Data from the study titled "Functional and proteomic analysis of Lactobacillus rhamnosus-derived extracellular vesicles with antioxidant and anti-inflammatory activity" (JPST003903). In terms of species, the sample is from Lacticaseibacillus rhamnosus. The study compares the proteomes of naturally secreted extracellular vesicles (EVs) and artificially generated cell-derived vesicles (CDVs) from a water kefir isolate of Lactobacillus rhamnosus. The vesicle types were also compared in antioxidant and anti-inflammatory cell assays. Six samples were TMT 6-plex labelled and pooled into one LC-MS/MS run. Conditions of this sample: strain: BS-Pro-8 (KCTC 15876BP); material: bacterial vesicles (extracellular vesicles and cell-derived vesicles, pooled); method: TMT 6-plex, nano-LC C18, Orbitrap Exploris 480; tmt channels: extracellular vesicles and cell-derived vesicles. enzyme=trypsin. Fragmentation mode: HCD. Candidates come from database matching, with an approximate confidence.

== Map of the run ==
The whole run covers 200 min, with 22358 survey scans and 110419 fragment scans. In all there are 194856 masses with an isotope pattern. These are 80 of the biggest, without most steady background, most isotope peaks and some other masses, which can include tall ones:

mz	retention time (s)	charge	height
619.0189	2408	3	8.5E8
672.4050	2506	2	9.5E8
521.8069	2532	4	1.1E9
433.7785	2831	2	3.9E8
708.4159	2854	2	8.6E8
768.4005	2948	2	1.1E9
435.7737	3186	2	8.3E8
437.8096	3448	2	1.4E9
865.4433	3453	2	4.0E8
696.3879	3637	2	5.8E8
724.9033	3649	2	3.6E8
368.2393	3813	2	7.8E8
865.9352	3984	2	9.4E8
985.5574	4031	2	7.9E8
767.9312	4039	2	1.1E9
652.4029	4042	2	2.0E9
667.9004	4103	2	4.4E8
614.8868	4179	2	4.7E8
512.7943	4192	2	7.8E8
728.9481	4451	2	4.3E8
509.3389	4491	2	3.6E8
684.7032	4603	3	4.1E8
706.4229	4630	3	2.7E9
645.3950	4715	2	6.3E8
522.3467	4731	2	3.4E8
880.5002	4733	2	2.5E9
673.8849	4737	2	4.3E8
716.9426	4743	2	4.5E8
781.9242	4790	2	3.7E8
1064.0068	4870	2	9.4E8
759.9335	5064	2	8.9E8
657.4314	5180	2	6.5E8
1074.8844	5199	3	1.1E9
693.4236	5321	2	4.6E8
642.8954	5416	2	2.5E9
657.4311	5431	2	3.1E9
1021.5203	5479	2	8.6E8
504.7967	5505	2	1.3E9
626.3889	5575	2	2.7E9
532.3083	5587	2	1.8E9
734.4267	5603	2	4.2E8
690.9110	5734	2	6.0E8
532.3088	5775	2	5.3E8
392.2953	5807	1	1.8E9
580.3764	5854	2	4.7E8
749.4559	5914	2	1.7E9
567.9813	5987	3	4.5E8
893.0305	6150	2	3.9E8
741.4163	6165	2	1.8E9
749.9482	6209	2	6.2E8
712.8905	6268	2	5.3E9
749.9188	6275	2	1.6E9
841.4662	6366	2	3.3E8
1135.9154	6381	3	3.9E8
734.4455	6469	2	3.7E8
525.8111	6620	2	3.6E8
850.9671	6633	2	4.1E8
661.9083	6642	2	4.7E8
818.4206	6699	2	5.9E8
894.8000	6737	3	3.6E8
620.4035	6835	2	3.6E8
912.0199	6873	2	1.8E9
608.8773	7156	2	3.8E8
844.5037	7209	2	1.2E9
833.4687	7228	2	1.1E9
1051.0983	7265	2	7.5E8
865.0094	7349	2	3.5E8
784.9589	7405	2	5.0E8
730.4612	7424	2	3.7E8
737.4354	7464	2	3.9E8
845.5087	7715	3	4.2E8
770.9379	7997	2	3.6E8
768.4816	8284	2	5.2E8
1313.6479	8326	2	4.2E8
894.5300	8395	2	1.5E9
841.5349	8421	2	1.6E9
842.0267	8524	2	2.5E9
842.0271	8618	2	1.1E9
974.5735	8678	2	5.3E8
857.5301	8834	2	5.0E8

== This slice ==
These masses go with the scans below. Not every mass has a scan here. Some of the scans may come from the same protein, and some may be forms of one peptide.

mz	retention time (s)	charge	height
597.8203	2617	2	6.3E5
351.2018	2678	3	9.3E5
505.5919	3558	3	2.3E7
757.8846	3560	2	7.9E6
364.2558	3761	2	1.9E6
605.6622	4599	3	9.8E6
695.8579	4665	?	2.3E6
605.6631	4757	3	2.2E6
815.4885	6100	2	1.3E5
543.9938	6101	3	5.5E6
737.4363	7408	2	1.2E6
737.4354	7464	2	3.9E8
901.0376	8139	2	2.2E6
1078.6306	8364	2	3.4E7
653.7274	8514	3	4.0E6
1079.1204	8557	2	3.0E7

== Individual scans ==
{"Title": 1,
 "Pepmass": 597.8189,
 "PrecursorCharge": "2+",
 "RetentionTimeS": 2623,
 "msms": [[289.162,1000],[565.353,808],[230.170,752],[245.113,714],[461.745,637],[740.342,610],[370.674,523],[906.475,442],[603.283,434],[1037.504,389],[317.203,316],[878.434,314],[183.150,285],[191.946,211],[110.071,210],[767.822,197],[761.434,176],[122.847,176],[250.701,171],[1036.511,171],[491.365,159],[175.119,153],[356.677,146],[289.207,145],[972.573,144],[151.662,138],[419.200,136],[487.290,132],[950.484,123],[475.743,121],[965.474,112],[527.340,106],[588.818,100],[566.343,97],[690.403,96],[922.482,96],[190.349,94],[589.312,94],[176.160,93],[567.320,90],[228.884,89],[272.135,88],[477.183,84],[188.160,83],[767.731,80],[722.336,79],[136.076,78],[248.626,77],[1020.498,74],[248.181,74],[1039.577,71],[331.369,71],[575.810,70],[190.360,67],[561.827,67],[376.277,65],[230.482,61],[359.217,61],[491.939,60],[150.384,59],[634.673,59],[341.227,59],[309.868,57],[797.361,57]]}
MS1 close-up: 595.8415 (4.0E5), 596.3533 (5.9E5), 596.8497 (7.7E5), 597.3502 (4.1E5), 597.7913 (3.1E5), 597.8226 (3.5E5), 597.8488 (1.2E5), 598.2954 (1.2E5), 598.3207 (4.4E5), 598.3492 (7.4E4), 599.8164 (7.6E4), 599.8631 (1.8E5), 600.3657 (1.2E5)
Best candidate: [TMT6plex]-SPIYTDNR (highly likely)
Interpreted peaks: y1 175.119, y2 289.162, y7 878.434, b1 317.203, b3 527.340, b4 690.403, b6 906.475, y2-NH3 272.135, a1 289.207, p-H2O(2+) 588.818, p-NH3(2+) 589.312, imm. Y 136.076, tag ion 230.170

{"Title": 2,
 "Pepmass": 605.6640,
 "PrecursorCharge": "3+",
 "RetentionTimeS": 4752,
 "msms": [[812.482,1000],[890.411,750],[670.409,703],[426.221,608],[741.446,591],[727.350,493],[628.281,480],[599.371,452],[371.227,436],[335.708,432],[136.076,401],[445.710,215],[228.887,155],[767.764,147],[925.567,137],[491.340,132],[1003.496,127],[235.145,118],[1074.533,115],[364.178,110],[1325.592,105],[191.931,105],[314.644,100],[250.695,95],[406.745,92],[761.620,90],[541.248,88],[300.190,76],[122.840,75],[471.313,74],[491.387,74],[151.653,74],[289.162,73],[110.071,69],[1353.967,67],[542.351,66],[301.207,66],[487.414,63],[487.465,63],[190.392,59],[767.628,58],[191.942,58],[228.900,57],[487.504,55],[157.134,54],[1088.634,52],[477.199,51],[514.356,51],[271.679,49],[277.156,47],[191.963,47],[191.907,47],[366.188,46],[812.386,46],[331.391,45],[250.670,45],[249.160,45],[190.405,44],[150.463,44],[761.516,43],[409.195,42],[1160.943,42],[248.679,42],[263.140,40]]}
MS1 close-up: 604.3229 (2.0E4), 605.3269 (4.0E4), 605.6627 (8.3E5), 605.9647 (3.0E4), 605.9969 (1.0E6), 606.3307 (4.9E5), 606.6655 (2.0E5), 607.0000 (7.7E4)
Best candidate: [TMT6plex]-AIGAGAAAIYVSN[Deamidated]HGGR (almost certain)
Interpreted peaks: y3 289.162, y4 426.221, y5 541.248, y6 628.281, y6(2+) 314.644, y7 727.350, y7(2+) 364.178, y8 890.411, y8(2+) 445.710, y9 1003.496, y10 1074.533, b1 301.207, b3 471.313, b4 542.351, b5 599.371, b6 670.409, b7 741.446, b8 812.482, b9 925.567, b10 1088.634, y4-NH3 409.195, a4 514.356, YV-CO internal 235.145, IY-CO internal 249.160, YV internal 263.140, IY internal 277.156, imm. H 110.071, imm. Y 136.076

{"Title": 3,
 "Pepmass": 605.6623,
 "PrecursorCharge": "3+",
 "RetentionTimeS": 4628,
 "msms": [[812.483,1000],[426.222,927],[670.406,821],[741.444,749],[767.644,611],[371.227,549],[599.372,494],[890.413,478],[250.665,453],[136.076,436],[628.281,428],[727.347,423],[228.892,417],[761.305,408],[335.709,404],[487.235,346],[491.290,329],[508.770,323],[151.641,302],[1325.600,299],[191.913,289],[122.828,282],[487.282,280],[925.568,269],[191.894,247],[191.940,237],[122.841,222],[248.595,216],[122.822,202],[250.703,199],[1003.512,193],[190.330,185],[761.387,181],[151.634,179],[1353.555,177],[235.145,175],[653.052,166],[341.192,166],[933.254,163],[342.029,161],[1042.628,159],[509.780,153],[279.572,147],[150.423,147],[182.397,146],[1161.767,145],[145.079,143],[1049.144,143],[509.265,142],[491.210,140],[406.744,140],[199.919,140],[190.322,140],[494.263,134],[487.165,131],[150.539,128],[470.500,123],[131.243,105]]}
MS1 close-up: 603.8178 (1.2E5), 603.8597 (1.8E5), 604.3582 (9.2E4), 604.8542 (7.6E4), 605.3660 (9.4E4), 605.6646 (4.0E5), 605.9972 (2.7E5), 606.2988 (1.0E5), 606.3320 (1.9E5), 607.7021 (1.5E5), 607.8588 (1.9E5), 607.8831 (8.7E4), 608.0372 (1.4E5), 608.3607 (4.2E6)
Same precursor as scan 2, but 2 min earlier. Shared peaks include that scan's b6, b7, b8, b9, y4, y6, y7 and y8.
Best candidate: [TMT6plex]-AIGAGAAAIYVSN[Deamidated]HGGR (almost certain)
Interpreted peaks: y4 426.222, y6 628.281, y7 727.347, y8 890.413, b5 599.372, b6 670.406, b7 741.444, b8 812.483, b9 925.568, imm. Y 136.076

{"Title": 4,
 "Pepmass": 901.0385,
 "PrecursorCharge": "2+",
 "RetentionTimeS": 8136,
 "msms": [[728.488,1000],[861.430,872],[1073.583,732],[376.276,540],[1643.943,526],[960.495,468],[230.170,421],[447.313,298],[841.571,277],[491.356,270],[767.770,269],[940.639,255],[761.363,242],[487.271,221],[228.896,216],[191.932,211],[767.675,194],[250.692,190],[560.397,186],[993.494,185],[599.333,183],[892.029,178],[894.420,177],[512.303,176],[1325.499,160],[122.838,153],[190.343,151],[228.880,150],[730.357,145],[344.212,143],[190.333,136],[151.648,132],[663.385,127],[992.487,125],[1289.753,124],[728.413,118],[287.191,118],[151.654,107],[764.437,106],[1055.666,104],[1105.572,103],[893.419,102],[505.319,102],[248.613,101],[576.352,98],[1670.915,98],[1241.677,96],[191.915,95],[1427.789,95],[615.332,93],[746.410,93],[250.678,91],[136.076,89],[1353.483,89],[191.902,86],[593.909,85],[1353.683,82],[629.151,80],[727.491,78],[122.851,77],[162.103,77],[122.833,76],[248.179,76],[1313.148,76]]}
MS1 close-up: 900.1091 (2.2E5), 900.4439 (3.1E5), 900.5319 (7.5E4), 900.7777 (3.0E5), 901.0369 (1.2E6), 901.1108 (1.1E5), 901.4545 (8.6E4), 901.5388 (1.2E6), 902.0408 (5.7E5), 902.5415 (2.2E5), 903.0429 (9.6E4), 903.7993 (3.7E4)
Best candidate: [TMT6plex]-GGPASFDVLPAIAK[TMT6plex] (almost certain)
Interpreted peaks: y1 376.276, y2 447.313, y3 560.397, y5 728.488, y6 841.571, y7 940.639, y8 1055.666, b1 287.191, b2 344.212, b4 512.303, b5 599.333, b6 746.410, b7 861.430, b8 960.495, b9 1073.583, b11 1241.677, p-H2O(2+) 892.029, tag ion 230.170

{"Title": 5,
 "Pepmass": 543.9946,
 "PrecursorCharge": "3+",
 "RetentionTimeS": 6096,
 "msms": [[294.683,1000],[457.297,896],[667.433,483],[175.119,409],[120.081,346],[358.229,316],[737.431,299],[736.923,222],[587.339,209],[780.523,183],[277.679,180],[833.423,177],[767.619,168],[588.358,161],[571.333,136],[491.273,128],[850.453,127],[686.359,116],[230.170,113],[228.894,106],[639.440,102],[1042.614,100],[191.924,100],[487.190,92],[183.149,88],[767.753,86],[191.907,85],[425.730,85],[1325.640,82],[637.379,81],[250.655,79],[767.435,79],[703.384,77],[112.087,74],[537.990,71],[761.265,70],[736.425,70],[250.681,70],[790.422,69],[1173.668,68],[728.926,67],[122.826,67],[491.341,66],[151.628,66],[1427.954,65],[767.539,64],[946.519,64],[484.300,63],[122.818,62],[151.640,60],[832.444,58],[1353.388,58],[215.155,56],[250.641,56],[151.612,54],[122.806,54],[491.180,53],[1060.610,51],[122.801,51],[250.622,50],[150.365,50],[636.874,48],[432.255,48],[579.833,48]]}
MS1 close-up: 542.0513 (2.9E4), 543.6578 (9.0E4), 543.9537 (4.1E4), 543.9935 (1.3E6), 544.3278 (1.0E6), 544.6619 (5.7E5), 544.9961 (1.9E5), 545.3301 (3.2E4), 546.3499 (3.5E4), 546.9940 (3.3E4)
Best candidate: [TMT6plex]-QVPIIFDSGIRR (almost certain)
Interpreted peaks: y1 175.119, y5 588.358, y5(2+) 294.683, y6 703.384, y7 850.453, y7(2+) 425.730, y10 1173.668, y10(2+) 587.339, y11(2+) 636.874, b1 358.229, b2 457.297, b4 667.433, b5 780.523, b7 1042.614, y4-NH3 484.300, y5-NH3 571.333, y6-NH3 686.359, y7-H2O 832.444, y7-NH3 833.423, y8-NH3 946.519, a4 639.440, p-H2O(3+) 537.990, imm. R-NH3 112.087, imm. F 120.081, tag ion 230.170

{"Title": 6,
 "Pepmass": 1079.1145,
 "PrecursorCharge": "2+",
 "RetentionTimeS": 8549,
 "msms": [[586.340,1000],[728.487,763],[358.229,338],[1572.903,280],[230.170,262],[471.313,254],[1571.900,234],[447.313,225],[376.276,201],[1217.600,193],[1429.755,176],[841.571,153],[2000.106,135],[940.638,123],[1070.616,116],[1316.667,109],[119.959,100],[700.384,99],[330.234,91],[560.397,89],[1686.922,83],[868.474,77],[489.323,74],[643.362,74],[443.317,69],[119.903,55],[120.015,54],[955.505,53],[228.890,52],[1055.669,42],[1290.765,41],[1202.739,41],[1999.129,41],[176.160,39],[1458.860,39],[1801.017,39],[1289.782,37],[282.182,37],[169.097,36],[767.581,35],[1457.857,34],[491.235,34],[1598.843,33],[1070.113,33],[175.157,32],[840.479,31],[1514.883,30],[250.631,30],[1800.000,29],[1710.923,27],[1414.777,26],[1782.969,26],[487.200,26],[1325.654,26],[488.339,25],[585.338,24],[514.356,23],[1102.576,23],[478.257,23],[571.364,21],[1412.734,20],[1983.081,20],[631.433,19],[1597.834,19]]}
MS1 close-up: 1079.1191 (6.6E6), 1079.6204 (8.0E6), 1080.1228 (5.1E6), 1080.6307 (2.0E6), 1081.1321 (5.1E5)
Compared with scan 4, this peptide measures about 356.15 Da heavier. Recurring here: that scan's y1, y2, y3, y5, y6, y7 and y8. Shifted by that mass: that scan's b4 to 868.474 (b7 here), b5 to 955.505 (b8 here), b6 to 1102.576 (b9 here), b7 to 1217.600 (b10 here), b8 to 1316.667 (b11 here).
Best candidate: [TMT6plex]-QLN[Deamidated]GGPASFDVLPAIAK[TMT6plex] (almost certain)
Interpreted peaks: y1 376.276, y2 447.313, y3 560.397, y4 631.433, y5 728.487, y6 841.571, y7 940.638, y8 1055.669, y9 1202.739, y12 1457.857, y13 1514.883, y14 1571.900, y15 1686.922, y16 1800.000, b1 358.229, b2 471.313, b3 586.340, b4 643.362, b5 700.384, b7 868.474, b8 955.505, b9 1102.576, b10 1217.600, b11 1316.667, b12 1429.755, b14 1597.834, b15 1710.923, b12-NH3 1412.734, a1 330.234, a2 443.317, a7 840.479, p-H2O(2+) 1070.113, p-NH3(2+) 1070.616, PA internal 169.097, LPA internal 282.182, tag ion 230.170, y12 M+1 1458.860, y14 M+1 1572.903, b14 M+1 1598.843, y16 M+1 1801.017

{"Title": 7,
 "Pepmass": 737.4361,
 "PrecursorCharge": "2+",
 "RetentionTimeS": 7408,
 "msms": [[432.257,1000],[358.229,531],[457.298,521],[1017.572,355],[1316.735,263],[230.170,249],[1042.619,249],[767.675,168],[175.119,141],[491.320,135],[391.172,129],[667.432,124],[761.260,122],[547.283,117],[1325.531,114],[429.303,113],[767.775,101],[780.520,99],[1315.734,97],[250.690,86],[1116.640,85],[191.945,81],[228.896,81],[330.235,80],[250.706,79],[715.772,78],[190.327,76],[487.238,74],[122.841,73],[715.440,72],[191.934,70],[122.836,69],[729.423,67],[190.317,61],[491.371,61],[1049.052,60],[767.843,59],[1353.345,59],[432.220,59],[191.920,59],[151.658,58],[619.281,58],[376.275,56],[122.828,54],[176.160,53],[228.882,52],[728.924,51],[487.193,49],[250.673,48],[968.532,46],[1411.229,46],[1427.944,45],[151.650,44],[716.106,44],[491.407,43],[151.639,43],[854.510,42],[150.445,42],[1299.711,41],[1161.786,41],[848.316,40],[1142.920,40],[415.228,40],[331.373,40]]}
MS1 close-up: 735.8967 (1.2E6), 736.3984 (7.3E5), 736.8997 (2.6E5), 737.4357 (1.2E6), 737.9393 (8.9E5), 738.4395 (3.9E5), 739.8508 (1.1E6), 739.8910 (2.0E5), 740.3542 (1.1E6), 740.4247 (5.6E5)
Compared with scan 5, this peptide measures about 156.10 Da lighter. Recurring here: that scan's b1, b2, b4, b5, b7 and y1. Moved by the same mass: scan 5's y5 to 432.257 (y4 here), y6 to 547.283 (y5 here), y10 to 1017.572 (y9 here).
Best candidate: [TMT6plex]-QVPIIFDSGIR (almost certain)
Interpreted peaks: y1 175.119, y4 432.257, y5 547.283, y9 1017.572, y10 1116.640, b1 358.229, b2 457.298, b4 667.432, b5 780.520, b7 1042.619, y4-NH3 415.228, a1 330.235, a2 429.303, p-NH3(2+) 728.924, tag ion 230.170, p-NH3(2+) M+1 729.423

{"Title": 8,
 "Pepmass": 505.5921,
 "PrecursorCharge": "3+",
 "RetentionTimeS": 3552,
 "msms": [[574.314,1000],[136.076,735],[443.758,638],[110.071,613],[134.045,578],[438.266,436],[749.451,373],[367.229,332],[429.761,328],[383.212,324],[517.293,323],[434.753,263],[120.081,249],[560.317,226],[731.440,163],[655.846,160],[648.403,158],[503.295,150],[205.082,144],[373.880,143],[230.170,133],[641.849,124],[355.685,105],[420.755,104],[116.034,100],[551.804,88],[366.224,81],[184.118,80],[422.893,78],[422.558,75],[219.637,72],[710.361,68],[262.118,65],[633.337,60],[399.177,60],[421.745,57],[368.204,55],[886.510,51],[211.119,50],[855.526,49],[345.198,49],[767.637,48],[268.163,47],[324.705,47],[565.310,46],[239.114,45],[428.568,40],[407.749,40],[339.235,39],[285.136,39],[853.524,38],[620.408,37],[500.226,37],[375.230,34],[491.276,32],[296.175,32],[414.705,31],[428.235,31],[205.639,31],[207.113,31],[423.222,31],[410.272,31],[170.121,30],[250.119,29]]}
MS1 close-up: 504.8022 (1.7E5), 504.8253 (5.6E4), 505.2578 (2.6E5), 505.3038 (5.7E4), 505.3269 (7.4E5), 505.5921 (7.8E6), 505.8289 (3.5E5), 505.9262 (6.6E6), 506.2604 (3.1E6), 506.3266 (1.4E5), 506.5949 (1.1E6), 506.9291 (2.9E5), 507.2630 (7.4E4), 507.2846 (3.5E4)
Best candidate: [TMT6plex]-HAPLTHFNYAD (almost certain)
Interpreted peaks: y1 134.045, y2 205.082, b1 367.229, b1(2+) 184.118, b2 438.266, b2(2+) 219.637, b3(2+) 268.163, b4 648.403, b4(2+) 324.705, b5 749.451, b5(2+) 375.230, b6 886.510, b6(2+) 443.758, b7(2+) 517.293, b8(2+) 574.314, b9(2+) 655.846, y1-H2O 116.034, b5-H2O 731.440, b5-H2O(2+) 366.224, b6-H2O(2+) 434.753, b8-H2O(2+) 565.310, a1 339.235, a2 410.272, a4 620.408, TH-CO internal 211.119, TH internal 239.114, FN internal 262.118, HF internal 285.136, HFN internal 399.177, THFN internal 500.226, PLTHFN internal 710.361, imm. H 110.071, imm. F 120.081, imm. Y 136.076, tag ion 230.170

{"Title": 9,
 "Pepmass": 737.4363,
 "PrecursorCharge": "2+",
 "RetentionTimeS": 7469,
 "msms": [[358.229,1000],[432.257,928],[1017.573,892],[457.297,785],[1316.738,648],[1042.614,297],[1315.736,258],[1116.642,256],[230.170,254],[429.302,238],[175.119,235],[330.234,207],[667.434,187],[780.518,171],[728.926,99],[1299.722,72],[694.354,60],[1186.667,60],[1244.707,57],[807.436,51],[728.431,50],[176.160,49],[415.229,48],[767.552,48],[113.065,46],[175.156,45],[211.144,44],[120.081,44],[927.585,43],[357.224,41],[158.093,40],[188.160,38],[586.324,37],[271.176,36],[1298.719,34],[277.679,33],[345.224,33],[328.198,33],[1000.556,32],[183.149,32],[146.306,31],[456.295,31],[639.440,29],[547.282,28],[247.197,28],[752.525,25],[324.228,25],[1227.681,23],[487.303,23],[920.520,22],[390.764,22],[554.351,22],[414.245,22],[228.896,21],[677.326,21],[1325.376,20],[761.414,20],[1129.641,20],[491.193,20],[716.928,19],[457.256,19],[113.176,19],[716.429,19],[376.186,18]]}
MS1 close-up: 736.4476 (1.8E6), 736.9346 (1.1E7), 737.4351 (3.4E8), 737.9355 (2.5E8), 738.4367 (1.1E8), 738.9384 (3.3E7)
The same precursor as scan 7. The peaks in common include scan 7's b4, b5, b7, y1, y4, y5, y9 and y10.
Best candidate: [TMT6plex]-QVPIIFDSGIR (almost certain)
Interpreted peaks: y1 175.119, y3 345.224, y4 432.257, y5 547.282, y6 694.354, y7 807.436, y8 920.520, y9 1017.573, y10 1116.642, b1 358.229, b2 457.297, b3 554.351, b4 667.434, b5 780.518, b6 927.585, b7 1042.614, b8 1129.641, b9 1186.667, y1-NH3 158.093, y2-NH3 271.176, y3-NH3 328.198, y4-H2O 414.245, y4-NH3 415.229, y6-NH3 677.326, y9-NH3 1000.556, a1 330.234, a2 429.302, a4 639.440, a5 752.525, p-H2O(2+) 728.431, p-NH3(2+) 728.926, PI-CO internal 183.149, PI internal 211.144, PII internal 324.228, IFD internal 376.186, PIIFD internal 586.324, imm. F 120.081, tag ion 230.170

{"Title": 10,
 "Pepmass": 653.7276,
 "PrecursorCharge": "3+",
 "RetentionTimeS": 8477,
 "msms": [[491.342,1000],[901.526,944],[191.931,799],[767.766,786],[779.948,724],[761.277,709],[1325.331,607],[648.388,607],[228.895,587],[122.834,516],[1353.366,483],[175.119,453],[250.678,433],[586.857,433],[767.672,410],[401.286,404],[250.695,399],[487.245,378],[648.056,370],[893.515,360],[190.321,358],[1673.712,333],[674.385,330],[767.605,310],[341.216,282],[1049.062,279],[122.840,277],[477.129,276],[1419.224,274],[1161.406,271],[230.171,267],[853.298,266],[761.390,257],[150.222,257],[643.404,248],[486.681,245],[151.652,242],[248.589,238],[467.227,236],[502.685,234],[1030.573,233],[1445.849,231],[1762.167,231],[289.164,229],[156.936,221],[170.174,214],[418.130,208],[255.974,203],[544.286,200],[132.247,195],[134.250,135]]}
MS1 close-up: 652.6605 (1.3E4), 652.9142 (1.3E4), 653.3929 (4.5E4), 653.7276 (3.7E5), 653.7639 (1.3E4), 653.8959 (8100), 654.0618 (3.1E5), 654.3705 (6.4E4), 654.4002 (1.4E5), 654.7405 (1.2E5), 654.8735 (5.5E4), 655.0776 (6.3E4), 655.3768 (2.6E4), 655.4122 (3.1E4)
Best candidate: [TMT6plex]-TK[TMT6plex]LENQIASDLLR (highly likely)
Interpreted peaks: y1 175.119, y3 401.286, y6 674.385, b6(2+) 586.857, b7(2+) 643.404, b10(2+) 779.948, p-NH3(3+) 648.056, tag ion 230.171, p-NH3(3+) M+1 648.388

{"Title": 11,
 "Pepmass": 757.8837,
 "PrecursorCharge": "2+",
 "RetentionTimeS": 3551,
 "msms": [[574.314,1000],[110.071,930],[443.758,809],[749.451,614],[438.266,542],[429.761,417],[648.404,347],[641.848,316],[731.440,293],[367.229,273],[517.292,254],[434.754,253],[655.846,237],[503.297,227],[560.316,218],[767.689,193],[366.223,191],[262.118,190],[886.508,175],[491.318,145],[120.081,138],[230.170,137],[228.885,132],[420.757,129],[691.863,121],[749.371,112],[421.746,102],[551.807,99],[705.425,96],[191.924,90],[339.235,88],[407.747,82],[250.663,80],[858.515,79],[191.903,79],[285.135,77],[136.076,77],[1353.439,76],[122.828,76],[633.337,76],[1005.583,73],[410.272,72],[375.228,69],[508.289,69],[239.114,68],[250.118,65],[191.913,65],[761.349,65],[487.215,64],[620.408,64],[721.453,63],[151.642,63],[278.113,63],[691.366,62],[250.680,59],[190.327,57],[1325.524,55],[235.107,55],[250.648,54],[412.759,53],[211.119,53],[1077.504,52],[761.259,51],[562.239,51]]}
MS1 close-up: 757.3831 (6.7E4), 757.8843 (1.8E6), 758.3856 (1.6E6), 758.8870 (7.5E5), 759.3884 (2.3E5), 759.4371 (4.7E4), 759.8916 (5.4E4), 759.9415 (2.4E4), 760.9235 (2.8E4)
The same neutral mass as scan 8, at another charge and at about the same time. Recurring here: scan 8's b4, b5, b5(2+), b6, b6(2+), b7(2+), b8(2+) and b9(2+).
Best candidate: [TMT6plex]-HAPLTHFNYAD (almost certain)
Interpreted peaks: y9 1077.504, b1 367.229, b2 438.266, b4 648.404, b5 749.451, b5(2+) 375.228, b6 886.508, b6(2+) 443.758, b7(2+) 517.292, b8(2+) 574.314, b9(2+) 655.846, b10(2+) 691.366, b5-H2O 731.440, b5-H2O(2+) 366.223, b6-H2O(2+) 434.754, b7-H2O(2+) 508.289, a1 339.235, a2 410.272, a4 620.408, a5 721.453, a6 858.515, p-NH3(2+) 749.371, TH-CO internal 211.119, YA internal 235.107, TH internal 239.114, NY-CO internal 250.118, FN internal 262.118, NY internal 278.113, HF internal 285.135, HFNY internal 562.239, imm. H 110.071, imm. F 120.081, imm. Y 136.076, tag ion 230.170

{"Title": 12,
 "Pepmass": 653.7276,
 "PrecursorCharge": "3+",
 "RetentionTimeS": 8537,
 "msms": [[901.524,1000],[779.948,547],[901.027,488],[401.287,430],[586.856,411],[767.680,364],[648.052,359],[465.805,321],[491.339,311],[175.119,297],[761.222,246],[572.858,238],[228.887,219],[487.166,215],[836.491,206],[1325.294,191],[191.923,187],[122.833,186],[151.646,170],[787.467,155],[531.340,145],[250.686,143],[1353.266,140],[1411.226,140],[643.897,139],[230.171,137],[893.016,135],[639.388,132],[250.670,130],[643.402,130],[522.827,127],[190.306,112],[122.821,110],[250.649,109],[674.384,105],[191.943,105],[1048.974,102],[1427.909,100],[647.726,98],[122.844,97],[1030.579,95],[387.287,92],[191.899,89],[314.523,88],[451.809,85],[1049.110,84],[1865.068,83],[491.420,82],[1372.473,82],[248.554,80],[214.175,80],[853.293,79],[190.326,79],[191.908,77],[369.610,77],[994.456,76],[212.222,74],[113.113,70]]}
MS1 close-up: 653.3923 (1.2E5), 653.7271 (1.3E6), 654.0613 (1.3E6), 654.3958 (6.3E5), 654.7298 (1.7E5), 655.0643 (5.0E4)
Same precursor as scan 10. Recurring here: scan 10's b6(2+), b7(2+), b10(2+), y1, y3 and y6.
Best candidate: [TMT6plex]-TK[TMT6plex]LENQIASDLLR (almost certain)
Interpreted peaks: y1 175.119, y3 401.287, y6 674.384, y7 787.467, b4(2+) 465.805, b5(2+) 522.827, b6(2+) 586.856, b7(2+) 643.402, b10(2+) 779.948, b11(2+) 836.491, p-H2O(3+) 647.726, p-NH3(3+) 648.052, tag ion 230.171

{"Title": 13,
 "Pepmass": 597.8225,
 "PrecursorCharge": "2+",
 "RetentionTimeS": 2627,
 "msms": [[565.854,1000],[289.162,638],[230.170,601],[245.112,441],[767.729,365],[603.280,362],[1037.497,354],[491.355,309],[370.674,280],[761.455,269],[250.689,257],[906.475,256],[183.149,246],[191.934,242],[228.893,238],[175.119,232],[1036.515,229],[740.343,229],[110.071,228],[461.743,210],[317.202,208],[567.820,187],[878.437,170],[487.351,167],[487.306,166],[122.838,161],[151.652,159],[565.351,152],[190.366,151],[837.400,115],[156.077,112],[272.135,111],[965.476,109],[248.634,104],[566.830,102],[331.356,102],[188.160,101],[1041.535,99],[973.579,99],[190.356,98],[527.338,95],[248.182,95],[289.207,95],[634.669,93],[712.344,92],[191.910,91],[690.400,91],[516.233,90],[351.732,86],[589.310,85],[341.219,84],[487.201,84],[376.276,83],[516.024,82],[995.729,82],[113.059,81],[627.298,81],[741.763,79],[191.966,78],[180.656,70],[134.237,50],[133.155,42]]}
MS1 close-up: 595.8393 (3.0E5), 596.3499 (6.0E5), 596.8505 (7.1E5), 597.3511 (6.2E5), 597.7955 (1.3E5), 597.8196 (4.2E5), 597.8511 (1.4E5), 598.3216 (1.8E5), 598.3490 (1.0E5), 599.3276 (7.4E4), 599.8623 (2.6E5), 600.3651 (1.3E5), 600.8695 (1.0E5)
The same precursor as scan 1 and at about the same time. Recurring here: that scan's b1, b3, b4, b6, y1, y2 and y7.
Best candidate: [TMT6plex]-SPIYTDNR (almost certain)
Interpreted peaks: y1 175.119, y2 289.162, y7 878.437, b1 317.202, b3 527.338, b4 690.400, b6 906.475, y2-NH3 272.135, a1 289.207, p-NH3(2+) 589.310, tag ion 230.170

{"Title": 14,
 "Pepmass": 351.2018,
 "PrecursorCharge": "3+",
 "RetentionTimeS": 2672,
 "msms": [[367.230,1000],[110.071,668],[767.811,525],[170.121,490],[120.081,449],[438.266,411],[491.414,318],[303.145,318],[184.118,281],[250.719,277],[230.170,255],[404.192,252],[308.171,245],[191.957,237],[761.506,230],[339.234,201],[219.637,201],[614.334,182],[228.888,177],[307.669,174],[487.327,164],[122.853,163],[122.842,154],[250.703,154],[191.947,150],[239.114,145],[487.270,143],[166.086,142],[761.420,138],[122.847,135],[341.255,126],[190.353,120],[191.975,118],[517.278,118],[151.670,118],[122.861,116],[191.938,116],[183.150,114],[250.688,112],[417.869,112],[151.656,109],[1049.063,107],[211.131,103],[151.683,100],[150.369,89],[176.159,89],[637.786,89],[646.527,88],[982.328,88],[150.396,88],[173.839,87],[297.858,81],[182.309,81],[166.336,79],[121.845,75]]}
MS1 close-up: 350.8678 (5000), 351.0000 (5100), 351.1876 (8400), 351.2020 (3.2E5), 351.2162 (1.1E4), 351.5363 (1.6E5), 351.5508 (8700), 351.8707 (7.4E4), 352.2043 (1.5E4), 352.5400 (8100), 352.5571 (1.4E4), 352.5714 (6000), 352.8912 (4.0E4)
Compared with scan 11, the neutral mass is about 463.17 Da lighter. The peaks in common include scan 11's b1 and b2. Shifted by that mass: scan 11's y9 to 614.334 (y5 here).
Best candidate: [TMT6plex]-HAPLTHF (almost certain)
Interpreted peaks: y1 166.086, y2 303.145, y3 404.192, y4 517.278, y5 614.334, y5(2+) 307.669, b1 367.230, b1(2+) 184.118, b2 438.266, b2(2+) 219.637, a1 339.234, TH internal 239.114, imm. H 110.071, imm. F 120.081, tag ion 230.170

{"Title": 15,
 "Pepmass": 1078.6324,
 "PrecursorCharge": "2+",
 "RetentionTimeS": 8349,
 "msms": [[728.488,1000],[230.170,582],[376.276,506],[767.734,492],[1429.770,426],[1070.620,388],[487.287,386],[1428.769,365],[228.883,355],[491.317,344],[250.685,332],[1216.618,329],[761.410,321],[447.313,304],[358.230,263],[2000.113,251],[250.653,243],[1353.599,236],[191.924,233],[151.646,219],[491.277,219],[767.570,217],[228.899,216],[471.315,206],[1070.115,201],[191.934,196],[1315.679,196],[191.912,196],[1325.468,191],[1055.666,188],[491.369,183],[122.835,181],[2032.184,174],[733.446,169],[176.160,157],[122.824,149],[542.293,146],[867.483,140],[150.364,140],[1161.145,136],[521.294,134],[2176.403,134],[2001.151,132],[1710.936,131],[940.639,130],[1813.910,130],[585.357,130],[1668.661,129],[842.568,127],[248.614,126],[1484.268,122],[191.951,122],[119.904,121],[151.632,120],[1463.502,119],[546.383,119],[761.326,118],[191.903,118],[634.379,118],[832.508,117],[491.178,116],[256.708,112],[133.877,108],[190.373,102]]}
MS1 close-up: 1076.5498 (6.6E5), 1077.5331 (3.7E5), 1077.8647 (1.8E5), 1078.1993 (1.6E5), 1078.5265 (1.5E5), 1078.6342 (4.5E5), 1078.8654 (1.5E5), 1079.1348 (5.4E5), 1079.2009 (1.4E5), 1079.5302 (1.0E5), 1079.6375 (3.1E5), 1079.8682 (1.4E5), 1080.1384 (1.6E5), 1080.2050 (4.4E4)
Against scan 6, this peptide measures about 0.96 Da lighter. The peaks in common include scan 6's b1, b2, y1, y2, y5, y7 and y8. Shifted by that mass: that scan's b10 to 1216.618, b11 to 1315.679, b12 to 1428.769.
Best candidate: [TMT6plex]-QLNGGPASFDVLPAIAK[TMT6plex] (almost certain)
Interpreted peaks: y1 376.276, y2 447.313, y5 728.488, y7 940.639, y8 1055.666, b1 358.230, b2 471.315, b3 585.357, b7 867.483, b10 1216.618, b11 1315.679, b12 1428.769, p-NH3(2+) 1070.115, tag ion 230.170, p-NH3(2+) M+1 1070.620, b12 M+1 1429.770

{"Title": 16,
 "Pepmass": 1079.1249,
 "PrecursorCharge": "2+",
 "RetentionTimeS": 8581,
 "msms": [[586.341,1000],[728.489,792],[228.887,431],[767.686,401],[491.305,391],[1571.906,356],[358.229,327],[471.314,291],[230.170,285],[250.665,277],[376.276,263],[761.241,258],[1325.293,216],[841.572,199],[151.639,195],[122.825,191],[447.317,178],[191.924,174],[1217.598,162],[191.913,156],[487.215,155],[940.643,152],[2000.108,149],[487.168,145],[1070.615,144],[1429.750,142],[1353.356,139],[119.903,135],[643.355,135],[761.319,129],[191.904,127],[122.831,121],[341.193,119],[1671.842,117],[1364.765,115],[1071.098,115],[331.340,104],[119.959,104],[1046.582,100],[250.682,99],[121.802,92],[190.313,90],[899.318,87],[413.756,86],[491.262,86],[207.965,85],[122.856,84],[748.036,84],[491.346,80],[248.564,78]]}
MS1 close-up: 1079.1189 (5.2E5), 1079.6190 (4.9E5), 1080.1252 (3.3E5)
Same precursor as scan 6. Recurring here: that scan's b10, b12, y1, y2, y5, y6, y7 and y14.
Best candidate: [TMT6plex]-QLN[Deamidated]GGPASFDVLPAIAK[TMT6plex] (almost certain)
Interpreted peaks: y1 376.276, y2 447.317, y5 728.489, y6 841.572, y7 940.643, y14 1571.906, b1 358.229, b2 471.314, b3 586.341, b4 643.355, b10 1217.598, b12 1429.750, p-NH3(2+) 1070.615, tag ion 230.170

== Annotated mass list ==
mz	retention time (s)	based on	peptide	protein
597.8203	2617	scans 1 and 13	[TMT6plex]-SPIYTDNR	pyrE
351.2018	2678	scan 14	[TMT6plex]-HAPLTHF	L-lactate oxidase (A0AB74IAN4)
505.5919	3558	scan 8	[TMT6plex]-HAPLTHFNYAD	L-lactate oxidase (A0AB74IAN4)
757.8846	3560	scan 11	[TMT6plex]-HAPLTHFNYAD	L-lactate oxidase (A0AB74IAN4)
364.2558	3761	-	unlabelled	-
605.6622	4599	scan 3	[TMT6plex]-AIGAGAAAIYVSN[Deamidated]HGGR	L-lactate oxidase (A0AB74IAN4)
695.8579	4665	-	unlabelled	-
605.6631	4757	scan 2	[TMT6plex]-AIGAGAAAIYVSN[Deamidated]HGGR	L-lactate oxidase (A0AB74IAN4)
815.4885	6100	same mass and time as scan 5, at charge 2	[TMT6plex]-QVPIIFDSGIRR	L-lactate oxidase (A0AB74IAN4)
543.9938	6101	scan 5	[TMT6plex]-QVPIIFDSGIRR	L-lactate oxidase (A0AB74IAN4)
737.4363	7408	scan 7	[TMT6plex]-QVPIIFDSGIR	L-lactate oxidase (A0AB74IAN4)
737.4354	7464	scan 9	[TMT6plex]-QVPIIFDSGIR	L-lactate oxidase (A0AB74IAN4)
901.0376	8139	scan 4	[TMT6plex]-GGPASFDVLPAIAK[TMT6plex]	L-lactate oxidase (A0AB74IAN4)
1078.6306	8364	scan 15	[TMT6plex]-QLNGGPASFDVLPAIAK[TMT6plex]	L-lactate oxidase (A0AB74IAN4)
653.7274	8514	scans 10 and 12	[TMT6plex]-TK[TMT6plex]LENQIASDLLR	pyrE
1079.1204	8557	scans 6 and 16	[TMT6plex]-QLN[Deamidated]GGPASFDVLPAIAK[TMT6plex]	L-lactate oxidase (A0AB74IAN4)

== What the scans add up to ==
- Scans 1, 10, 12 and 13: 2 peptides of Orotate phosphoribosyltransferase (pyrE, A0A7Y7UKG9). These scans cover residues 2-14 and 34-41 of its 212 residues.
- Scans 2, 3, 4, 5, 6, 7, 8, 9, 11, 14, 15 and 16: 7 peptides of L-lactate oxidase (E6L36_03015, A0AB74IAN4). These scans cover residues 251-284, 289-300 and 361-371 of its 371 residues.